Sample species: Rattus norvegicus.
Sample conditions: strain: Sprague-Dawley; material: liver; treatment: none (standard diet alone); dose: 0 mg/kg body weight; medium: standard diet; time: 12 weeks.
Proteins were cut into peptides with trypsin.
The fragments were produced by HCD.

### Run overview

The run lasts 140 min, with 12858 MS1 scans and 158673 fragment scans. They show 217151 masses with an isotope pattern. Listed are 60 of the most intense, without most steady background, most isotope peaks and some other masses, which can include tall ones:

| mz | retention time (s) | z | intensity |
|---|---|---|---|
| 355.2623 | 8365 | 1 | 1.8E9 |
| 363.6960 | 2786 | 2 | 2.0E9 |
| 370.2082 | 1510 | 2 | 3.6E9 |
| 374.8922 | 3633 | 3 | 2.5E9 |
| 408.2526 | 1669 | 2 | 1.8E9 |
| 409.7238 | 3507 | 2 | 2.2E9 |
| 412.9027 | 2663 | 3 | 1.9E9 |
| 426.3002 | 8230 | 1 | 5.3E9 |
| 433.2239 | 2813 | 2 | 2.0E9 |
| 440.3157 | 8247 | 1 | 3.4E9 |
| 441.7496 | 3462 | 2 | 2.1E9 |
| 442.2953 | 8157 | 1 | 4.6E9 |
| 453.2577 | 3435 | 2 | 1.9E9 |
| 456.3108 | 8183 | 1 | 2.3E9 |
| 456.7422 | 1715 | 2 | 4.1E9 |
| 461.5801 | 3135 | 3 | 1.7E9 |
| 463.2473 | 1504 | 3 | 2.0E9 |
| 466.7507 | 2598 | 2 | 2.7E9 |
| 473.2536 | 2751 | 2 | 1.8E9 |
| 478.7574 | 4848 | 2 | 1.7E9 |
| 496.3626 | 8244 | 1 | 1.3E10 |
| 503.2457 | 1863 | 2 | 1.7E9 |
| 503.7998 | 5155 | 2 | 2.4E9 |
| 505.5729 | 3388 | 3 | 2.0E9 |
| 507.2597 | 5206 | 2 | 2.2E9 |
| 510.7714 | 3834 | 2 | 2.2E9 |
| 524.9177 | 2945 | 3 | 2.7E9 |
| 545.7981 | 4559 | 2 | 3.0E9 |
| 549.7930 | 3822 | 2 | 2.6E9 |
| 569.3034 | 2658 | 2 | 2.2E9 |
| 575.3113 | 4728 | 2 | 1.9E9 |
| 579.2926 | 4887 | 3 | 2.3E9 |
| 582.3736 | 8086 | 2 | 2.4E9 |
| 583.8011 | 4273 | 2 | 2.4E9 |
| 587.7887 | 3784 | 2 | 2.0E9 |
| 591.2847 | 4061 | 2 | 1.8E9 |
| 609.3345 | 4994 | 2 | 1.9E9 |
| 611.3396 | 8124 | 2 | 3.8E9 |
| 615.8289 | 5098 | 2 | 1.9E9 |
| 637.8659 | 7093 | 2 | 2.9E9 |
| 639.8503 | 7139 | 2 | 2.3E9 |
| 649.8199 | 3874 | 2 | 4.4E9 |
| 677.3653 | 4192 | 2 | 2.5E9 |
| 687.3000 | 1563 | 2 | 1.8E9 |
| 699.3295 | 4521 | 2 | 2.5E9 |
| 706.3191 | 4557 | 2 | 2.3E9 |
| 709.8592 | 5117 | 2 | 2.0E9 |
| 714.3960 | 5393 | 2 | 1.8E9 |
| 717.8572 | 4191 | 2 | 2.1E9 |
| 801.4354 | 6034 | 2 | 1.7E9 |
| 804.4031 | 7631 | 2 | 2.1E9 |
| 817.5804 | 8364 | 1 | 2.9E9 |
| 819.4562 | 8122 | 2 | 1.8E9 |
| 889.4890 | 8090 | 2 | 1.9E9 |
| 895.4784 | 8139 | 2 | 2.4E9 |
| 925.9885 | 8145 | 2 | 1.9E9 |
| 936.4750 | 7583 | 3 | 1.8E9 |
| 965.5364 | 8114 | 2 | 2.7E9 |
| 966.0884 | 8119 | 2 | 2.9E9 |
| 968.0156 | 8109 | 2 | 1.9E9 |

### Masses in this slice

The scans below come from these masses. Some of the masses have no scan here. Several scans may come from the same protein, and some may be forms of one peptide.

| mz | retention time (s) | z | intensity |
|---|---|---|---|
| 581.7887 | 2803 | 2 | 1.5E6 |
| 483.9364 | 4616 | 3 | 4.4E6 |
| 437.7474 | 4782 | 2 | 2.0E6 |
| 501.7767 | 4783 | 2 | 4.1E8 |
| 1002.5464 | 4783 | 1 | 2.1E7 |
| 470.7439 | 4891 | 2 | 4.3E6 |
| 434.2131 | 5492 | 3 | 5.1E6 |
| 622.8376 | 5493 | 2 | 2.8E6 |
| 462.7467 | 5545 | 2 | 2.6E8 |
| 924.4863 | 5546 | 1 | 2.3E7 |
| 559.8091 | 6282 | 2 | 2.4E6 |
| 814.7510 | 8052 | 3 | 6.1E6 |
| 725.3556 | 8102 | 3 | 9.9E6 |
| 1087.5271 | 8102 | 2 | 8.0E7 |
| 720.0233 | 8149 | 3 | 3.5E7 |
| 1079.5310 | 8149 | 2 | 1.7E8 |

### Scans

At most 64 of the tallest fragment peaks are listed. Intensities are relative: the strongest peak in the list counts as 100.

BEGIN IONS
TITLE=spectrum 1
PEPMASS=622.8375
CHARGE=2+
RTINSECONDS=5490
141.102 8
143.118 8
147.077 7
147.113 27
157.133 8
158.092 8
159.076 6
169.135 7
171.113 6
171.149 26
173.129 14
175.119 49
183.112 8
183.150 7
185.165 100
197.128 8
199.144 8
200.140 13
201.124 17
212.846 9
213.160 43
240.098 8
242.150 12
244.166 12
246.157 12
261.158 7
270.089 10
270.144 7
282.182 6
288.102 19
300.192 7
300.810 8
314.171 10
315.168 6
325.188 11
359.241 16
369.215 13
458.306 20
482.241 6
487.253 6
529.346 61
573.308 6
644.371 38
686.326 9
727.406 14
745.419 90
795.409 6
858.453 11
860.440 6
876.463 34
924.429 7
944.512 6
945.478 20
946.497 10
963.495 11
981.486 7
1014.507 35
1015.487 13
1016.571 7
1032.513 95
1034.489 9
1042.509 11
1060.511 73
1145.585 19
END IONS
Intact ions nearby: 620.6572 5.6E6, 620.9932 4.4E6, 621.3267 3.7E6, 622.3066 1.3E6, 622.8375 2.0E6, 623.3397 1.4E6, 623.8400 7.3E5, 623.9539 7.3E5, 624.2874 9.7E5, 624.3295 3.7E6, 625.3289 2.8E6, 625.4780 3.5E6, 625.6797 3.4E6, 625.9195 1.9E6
Peptide call: VLSS[-18.0106]MTDAVLAR (85%)
Annotated peaks:
y1 175.12
y2 246.16
y3 359.24
y4 458.31
y5 529.35
y6 644.37
y7 745.42
y8 876.46
y9 945.48
y10 1032.51
y11 1145.59
y11(2+) 573.31
b2 213.16
b3 300.19
b4 369.22
y1-NH3 158.09
y7-H2O 727.41
y8-H2O 858.45
y10-H2O 1014.51
y10-NH3 1015.49
b3-H2O 282.18
b5-H2O 482.24
a2 185.17
internal AV-CO 143.12
internal AV 171.11
internal LS-CO 173.13
internal LS-H2O 183.11
internal LS 201.12
internal SS[-18.0106]M-H2O 270.09
internal LSS[-18.0106] 270.14
internal SS[-18.0106]M 288.10

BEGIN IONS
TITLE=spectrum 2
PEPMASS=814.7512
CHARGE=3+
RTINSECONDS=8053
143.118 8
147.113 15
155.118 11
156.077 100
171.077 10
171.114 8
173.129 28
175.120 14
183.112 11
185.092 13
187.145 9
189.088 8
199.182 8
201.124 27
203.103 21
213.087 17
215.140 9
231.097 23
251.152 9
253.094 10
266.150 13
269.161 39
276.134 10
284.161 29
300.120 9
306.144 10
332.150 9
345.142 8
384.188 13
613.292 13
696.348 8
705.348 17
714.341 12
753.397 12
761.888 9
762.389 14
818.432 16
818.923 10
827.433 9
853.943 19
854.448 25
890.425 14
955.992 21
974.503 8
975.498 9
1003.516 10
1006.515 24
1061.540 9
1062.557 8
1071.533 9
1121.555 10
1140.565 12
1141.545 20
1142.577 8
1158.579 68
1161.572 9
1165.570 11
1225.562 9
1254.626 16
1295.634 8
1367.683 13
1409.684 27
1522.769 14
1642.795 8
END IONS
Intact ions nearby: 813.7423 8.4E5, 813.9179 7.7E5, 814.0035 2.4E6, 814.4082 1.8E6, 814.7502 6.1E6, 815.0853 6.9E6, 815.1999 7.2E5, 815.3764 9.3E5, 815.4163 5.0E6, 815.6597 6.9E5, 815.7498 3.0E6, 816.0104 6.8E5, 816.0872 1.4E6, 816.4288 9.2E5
Peptide call: LSTETGFALLGGHPSFLTTQDIH (99%)
Annotated peaks:
y1 156.08
y2 269.16
y3 384.19
y5 613.29
y6 714.34
y7 827.43
y8 974.50
y9 1061.54
y10 1158.58
y11 1295.63
y13 1409.68
y13(2+) 705.35
y14 1522.77
y14(2+) 761.89
y15(2+) 818.43
y16(2+) 853.94
y18(2+) 955.99
y19(2+) 1006.52
y21(2+) 1121.56
b2 201.12
y2-H2O 251.15
y10-H2O 1140.57
y10-NH3 1141.55
y13-H2O(2+) 696.35
b2-H2O 183.11
b3-H2O 284.16
a2 173.13
internal LG-CO 143.12
internal ST-H2O 171.08
internal LG 171.11
internal PS 185.09
internal LT-CO 187.15
internal ST 189.09
internal TT 203.10
internal TE-H2O 213.09
internal LT 215.14
internal TE 231.10
internal GFA 276.13
internal TGF 306.14
internal TQD 345.14
y14(2+)+i 762.39
y16(2+)+i 854.45
y8+i 975.50

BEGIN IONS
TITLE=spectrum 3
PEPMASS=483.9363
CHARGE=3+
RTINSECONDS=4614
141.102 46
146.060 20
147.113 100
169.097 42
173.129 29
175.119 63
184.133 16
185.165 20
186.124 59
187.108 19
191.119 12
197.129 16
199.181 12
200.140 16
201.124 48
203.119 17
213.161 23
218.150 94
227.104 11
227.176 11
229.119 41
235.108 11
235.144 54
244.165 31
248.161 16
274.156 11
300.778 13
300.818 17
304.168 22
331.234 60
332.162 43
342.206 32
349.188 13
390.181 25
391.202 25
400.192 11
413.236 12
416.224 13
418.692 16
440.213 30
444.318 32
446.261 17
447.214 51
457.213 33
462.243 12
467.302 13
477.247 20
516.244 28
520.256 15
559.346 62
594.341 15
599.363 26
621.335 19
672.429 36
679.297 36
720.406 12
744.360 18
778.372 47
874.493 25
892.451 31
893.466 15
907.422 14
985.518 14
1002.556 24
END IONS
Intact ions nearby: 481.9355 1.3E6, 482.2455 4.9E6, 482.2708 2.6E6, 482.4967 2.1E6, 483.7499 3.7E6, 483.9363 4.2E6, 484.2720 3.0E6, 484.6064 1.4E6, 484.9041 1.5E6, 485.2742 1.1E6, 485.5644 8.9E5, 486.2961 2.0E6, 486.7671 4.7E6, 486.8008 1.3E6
Peptide call: VYK[+57.0215]QSDLDILAK (60%) / [+57.0215]-VYKQSDLDILAK (25%)
Same sequence; the site is what is uncertain.
Annotated peaks, taking the likeliest candidate:
y1 147.11
y2 218.15
y3 331.23
y4 444.32
y5 559.35
y6 672.43
y8 874.49
y9 1002.56
y10(2+) 594.34
b6 778.37
y2-H2O 200.14
y2-NH3 201.12
y9-NH3 985.52
a2 235.14
internal LDI 342.21
internal YK[+57.0215]Q 477.25
internal K[+57.0215]QSD 516.24

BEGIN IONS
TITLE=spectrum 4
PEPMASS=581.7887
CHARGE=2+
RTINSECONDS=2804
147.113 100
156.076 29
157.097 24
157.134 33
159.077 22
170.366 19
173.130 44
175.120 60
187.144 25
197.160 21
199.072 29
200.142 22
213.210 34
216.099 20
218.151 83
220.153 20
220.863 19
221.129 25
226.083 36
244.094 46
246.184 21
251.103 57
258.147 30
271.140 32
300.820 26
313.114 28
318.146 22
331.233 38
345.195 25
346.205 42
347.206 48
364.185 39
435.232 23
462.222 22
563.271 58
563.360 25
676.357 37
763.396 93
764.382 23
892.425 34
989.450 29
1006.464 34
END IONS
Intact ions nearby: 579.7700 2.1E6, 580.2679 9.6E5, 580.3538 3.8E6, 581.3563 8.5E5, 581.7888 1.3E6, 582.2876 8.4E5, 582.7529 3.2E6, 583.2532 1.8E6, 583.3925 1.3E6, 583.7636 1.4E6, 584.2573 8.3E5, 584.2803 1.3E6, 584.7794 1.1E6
Peptide call: GVNESLTDTAR (99%)
Annotated peaks:
y1 175.12
y3 347.21
y4 462.22
y5 563.27
y6 676.36
y7 763.40
y8 892.43
y9 1006.46
b2 157.10
b3 271.14
y9-NH3 989.45

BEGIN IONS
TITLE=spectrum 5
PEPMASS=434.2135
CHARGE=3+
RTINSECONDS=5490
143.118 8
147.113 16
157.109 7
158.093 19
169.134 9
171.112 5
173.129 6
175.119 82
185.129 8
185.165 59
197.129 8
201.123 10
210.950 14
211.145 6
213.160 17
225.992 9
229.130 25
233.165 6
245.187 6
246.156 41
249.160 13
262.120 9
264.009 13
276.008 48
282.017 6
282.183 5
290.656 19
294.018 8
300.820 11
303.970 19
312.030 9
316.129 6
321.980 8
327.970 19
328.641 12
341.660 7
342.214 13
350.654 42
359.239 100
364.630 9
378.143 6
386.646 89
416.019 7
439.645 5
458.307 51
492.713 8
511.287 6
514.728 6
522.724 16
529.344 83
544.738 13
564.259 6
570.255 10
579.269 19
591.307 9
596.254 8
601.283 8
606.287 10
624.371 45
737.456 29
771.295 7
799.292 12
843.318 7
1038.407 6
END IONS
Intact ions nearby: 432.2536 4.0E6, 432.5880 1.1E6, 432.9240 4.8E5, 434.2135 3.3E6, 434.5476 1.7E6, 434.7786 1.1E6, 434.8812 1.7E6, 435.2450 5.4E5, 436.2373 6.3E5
Compared with scan 1, this peptide measures about 55.96 Da heavier. Shared peaks include scan 1's b2, y1, y2, y3, y4 and y5. Moved by the same mass, divided by the ion's charge: scan 1's y11(2+) to 601.28.
Peptide call: VLSSMTDAVLAR plus a calcium ion in place of two protons (+37.947 Da), site not determined (90%)
Annotated peaks:
y1 175.12
y2 246.16
y3 359.24
y4 458.31
y5 529.34
y6(2+) 341.66
y10(2+) 544.74
y11(2+) 601.28
b2 213.16
b8 843.32
y1-H2O 157.11
y1-NH3 158.09
y2-NH3 229.13
y3-NH3 342.21
y9-NH3(2+) 492.71
b3-H2O 282.18
a2 185.17
internal AV-CO 143.12
internal AV 171.11
internal LS-CO 173.13
internal LA 185.13
internal LS 201.12

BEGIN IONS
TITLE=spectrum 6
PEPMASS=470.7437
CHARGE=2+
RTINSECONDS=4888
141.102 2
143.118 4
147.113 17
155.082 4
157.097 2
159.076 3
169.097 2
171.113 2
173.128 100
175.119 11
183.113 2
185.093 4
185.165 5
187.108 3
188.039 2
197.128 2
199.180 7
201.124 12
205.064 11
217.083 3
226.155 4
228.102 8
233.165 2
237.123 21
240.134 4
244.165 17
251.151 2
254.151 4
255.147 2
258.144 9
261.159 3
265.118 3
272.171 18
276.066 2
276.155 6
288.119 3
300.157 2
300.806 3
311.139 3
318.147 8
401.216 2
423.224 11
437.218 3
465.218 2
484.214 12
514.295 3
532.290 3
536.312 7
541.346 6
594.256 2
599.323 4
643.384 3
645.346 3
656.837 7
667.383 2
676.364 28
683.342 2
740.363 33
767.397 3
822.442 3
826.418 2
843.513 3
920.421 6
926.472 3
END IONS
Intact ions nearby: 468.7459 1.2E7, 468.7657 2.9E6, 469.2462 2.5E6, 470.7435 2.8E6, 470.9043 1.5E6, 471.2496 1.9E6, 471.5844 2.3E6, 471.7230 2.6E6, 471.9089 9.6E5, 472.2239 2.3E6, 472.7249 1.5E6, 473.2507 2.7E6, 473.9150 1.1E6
Peptide call: SLGM[+15.9949]IFEK (99%)
Annotated peaks:
y1 147.11
y2 276.16
y3 423.22
y4 536.31
y5 683.34
y6 740.36
b2 201.12
b3 258.14
y6-CH4SO 676.36
b2-H2O 183.11
b3-H2O 240.13
a2 173.13
internal LG-CO 143.12
internal LG 171.11
internal GM[+15.9949] 205.06
internal IF-CO 233.17
internal IF 261.16
internal LGM[+15.9949] 318.15
internal GM[+15.9949]IF 465.22

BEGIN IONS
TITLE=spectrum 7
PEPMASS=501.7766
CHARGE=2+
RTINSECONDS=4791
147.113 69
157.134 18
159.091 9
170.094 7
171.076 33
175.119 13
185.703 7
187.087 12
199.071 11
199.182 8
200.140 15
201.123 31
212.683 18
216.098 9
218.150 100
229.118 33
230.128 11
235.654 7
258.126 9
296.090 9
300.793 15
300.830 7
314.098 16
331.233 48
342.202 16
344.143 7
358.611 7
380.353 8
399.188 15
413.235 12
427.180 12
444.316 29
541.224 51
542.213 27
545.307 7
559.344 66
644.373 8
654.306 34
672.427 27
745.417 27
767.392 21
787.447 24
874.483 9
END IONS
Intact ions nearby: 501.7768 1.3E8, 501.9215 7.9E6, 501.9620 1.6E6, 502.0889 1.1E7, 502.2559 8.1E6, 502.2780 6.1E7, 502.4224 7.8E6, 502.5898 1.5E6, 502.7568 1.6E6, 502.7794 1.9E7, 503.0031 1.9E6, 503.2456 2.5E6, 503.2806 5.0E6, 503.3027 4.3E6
Peptide call: QSDLDILAK (99%)
Annotated peaks:
y1 147.11
y2 218.15
y3 331.23
y4 444.32
y5 559.34
y6 672.43
y7 787.45
y8 874.48
b2 216.10
y2-H2O 200.14
y2-NH3 201.12
b2-NH3 199.07
b3-NH3 314.10
b4-NH3 427.18
b5-H2O 541.22
b5-NH3 542.21
b6-H2O 654.31
b7-H2O 767.39
internal DL 229.12
internal LDI 342.20
internal DLD 344.14
internal DILA 413.24

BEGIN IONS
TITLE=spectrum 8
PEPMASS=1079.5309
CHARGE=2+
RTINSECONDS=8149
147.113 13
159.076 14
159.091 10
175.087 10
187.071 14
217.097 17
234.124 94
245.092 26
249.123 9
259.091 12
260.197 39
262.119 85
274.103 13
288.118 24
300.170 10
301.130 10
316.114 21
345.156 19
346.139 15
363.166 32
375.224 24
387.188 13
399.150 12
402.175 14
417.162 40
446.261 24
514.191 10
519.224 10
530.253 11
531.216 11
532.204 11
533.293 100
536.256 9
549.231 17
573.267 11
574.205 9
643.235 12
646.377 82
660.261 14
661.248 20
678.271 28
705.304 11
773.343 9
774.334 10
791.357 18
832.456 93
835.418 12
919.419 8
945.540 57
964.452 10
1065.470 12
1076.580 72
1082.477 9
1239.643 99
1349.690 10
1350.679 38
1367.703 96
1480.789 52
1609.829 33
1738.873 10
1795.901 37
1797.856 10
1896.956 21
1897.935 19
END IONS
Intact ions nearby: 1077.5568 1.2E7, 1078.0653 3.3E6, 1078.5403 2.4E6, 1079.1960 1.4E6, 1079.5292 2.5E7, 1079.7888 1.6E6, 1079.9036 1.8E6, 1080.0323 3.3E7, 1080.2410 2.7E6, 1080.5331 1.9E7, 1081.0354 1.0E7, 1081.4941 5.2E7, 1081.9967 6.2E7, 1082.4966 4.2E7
Peptide call: NFTGEEIQYMLWLSADLK (99%)
Annotated peaks:
y1 147.11
y2 260.20
y3 375.22
y4 446.26
y5 533.29
y6 646.38
y7 832.46
y8 945.54
y9 1076.58
y10 1239.64
y11 1367.70
y12 1480.79
y13 1609.83
y14 1738.87
y15 1795.90
y16 1896.96
b2 262.12
b3 363.17
b5 549.23
b6 678.27
b7 791.36
b8 919.42
b9 1082.48
y11-H2O 1349.69
y11-NH3 1350.68
b2-NH3 245.09
b3-H2O 345.16
b3-NH3 346.14
b4-H2O 402.18
b5-H2O 531.22
b5-NH3 532.20
b6-H2O 660.26
b6-NH3 661.25
b7-H2O 773.34
b7-NH3 774.33
a2 234.12
internal TG 159.08
internal GE 187.07
internal FT 249.12
internal EE 259.09
internal SAD 274.10
internal TGE 288.12
internal LW 300.17
internal GEE 316.11
internal LSAD 387.19
internal TGEE 417.16
internal IQYM 536.26
immonium W 159.09

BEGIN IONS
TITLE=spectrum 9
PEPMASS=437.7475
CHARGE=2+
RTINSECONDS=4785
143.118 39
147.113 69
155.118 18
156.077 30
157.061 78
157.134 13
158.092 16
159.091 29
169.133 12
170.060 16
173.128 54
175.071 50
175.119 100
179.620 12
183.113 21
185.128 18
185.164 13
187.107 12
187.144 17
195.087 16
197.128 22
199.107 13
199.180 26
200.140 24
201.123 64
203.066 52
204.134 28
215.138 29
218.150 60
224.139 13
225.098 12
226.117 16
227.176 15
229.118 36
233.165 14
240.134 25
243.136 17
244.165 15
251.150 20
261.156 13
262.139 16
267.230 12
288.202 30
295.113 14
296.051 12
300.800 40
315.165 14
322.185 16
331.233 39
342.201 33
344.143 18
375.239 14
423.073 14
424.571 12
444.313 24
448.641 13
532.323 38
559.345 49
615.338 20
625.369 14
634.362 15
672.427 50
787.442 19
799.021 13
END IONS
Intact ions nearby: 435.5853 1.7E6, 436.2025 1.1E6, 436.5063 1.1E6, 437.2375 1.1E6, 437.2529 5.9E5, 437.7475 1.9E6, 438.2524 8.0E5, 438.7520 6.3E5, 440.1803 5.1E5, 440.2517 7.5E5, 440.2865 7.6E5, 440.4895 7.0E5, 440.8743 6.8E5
Against scan 7, the neutral mass is about 128.06 Da lighter. The two peak together, so the shorter may have broken off the longer in the ion source. Shared peaks include that scan's y1, y2, y3, y4, y5 and y6.
Peptide call: SDLDILAK (99%)
Annotated peaks:
y1 147.11
y2 218.15
y3 331.23
y4 444.31
y5 559.35
y6 672.43
b2 203.07
y2-H2O 200.14
y2-NH3 201.12
a2 175.07
internal LDI 342.20
internal DLD 344.14

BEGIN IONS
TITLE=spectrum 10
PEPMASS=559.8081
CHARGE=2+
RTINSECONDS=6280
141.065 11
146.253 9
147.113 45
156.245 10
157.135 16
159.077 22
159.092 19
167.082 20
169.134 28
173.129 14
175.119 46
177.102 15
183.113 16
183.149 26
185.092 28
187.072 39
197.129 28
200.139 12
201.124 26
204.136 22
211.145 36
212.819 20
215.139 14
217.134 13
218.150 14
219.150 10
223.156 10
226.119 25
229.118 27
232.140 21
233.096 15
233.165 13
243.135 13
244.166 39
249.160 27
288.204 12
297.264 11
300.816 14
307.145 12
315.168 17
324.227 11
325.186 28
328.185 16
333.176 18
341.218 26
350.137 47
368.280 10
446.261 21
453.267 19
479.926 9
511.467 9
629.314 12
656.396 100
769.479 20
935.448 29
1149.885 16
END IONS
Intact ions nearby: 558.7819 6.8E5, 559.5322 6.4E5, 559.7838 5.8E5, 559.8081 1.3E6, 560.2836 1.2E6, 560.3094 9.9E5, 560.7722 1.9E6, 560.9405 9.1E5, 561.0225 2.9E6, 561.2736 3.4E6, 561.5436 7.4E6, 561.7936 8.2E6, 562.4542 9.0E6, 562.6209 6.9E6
Peptide call: GEYLPLLQ[+0.9840]GK (99%)
Annotated peaks:
y1 147.11
y2 204.14
y3 333.18
y4 446.26
y6 656.40
y7 769.48
b2 187.07
b3 350.14
y3-H2O 315.17
a2 159.08
internal LPL 324.23
internal PLLQ[+0.9840] 453.27

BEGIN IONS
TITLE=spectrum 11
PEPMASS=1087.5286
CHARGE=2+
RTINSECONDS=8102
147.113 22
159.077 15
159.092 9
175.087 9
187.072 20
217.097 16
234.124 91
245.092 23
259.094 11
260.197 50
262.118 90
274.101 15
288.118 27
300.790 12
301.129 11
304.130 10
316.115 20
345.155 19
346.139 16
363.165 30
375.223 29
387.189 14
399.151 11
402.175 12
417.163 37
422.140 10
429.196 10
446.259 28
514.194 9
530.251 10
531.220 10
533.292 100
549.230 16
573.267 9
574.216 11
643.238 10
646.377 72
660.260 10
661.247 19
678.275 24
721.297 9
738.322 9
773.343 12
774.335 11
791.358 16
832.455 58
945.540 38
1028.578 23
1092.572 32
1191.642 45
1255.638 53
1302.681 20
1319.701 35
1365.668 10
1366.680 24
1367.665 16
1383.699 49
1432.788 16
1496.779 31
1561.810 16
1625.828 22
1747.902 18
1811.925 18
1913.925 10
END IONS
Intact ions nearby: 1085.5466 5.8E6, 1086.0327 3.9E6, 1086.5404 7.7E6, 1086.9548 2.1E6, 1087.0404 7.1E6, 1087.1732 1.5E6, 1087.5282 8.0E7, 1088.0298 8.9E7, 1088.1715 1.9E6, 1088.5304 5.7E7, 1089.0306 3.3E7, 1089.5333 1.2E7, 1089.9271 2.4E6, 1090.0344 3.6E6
Compared with scan 8, this peptide measures about 16.00 Da heavier. The peaks in common include that scan's y1, y2, y3, y4, y5, y6, y7 and y8. Moved by the same mass: scan 8's y9 to 1092.57, y10 to 1255.64, y11 to 1383.70, y12 to 1496.78, y13 to 1625.83.
Peptide call: NFTGEEIQYM[+15.9949]LWLSADLK (99%)
Annotated peaks:
y1 147.11
y2 260.20
y3 375.22
y4 446.26
y5 533.29
y6 646.38
y7 832.46
y8 945.54
y9 1092.57
y10 1255.64
y11 1383.70
y12 1496.78
y13 1625.83
b2 262.12
b3 363.17
b5 549.23
b6 678.28
b7 791.36
y9-CH4SO 1028.58
y10-CH4SO 1191.64
y11-CH4SO 1319.70
y11-NH3 1366.68
y12-CH4SO 1432.79
b2-NH3 245.09
b3-H2O 345.16
b3-NH3 346.14
b4-H2O 402.18
b5-H2O 531.22
b6-H2O 660.26
b6-NH3 661.25
b7-H2O 773.34
b7-NH3 774.34
a2 234.12
internal TG 159.08
internal GE 187.07
internal EE 259.09
internal SAD 274.10
internal TGE 288.12
internal GEE 316.12
internal LSAD 387.19
internal TGEE 417.16
internal GEEI 429.20
immonium W 159.09

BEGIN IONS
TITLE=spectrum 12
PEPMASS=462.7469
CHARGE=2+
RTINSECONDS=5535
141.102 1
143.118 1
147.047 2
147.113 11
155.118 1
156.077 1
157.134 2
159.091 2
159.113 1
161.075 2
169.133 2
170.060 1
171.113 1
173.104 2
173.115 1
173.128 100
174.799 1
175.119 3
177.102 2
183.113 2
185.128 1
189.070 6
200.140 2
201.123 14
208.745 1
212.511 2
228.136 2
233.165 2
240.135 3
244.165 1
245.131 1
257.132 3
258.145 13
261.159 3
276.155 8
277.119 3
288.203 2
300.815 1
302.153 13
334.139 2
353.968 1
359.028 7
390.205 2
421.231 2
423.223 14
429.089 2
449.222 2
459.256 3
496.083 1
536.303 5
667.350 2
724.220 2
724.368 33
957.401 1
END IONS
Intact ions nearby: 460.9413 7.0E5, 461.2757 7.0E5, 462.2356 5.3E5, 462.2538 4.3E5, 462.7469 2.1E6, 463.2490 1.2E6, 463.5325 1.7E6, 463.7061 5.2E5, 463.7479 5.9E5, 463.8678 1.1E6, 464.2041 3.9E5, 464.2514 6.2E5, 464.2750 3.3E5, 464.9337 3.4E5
Relative to scan 6, this peptide measures about 15.99 Da lighter. The peaks in common include scan 6's b2, b3, y1, y2, y3 and y4. Shifted by that mass: scan 6's y5 to 667.35, y6 to 724.37.
Peptide call: SLGMIFEK (99%)
Annotated peaks:
y1 147.11
y2 276.16
y3 423.22
y4 536.30
y5 667.35
y6 724.37
b2 201.12
b3 258.15
b2-H2O 183.11
b3-H2O 240.14
a2 173.13
internal LG-CO 143.12
internal GM-CO 161.08
internal LG 171.11
internal GM 189.07
internal IF-CO 233.17
internal MI 245.13
internal IF 261.16
internal FE 277.12
internal LGM 302.15
internal GMIF 449.22

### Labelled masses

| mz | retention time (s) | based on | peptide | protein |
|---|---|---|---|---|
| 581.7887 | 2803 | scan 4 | GVNESLTDTAR | Otc |
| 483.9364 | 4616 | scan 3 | VYK[+57.0215]QSDLDILAK (site uncertain) | Otc |
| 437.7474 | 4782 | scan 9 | SDLDILAK | Otc |
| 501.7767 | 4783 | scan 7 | QSDLDILAK | Otc |
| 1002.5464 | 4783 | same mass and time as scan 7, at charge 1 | QSDLDILAK | Otc |
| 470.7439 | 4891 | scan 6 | SLGM[+15.9949]IFEK | Otc |
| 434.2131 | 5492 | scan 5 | VLSSMTDAVLAR + a calcium ion in place of two protons (+37.947 Da) (site open) | Otc |
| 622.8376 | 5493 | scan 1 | VLSS[-18.0106]MTDAVLAR | Otc |
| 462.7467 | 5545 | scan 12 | SLGMIFEK | Otc |
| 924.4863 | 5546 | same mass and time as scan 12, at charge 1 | SLGMIFEK | Otc |
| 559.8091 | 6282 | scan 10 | GEYLPLLQ[+0.9840]GK | Otc |
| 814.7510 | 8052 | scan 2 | LSTETGFALLGGHPSFLTTQDIH | Otc |
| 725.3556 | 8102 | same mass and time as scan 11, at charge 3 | NFTGEEIQYM[+15.9949]LWLSADLK | Otc |
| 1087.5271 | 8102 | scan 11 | NFTGEEIQYM[+15.9949]LWLSADLK | Otc |
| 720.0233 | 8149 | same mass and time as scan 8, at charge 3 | NFTGEEIQYMLWLSADLK | Otc |
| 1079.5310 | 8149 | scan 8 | NFTGEEIQYMLWLSADLK | Otc |

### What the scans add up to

- Scans 1, 2, 3, 4, 5, 6, 7, 8, 9, 10, 11 and 12: 9 peptides of Ornithine transcarbamylase, mitochondrial (Otc, P00481). These scans cover residues 47-64, 71-88, 95-117 and 119-153 of its 354 residues.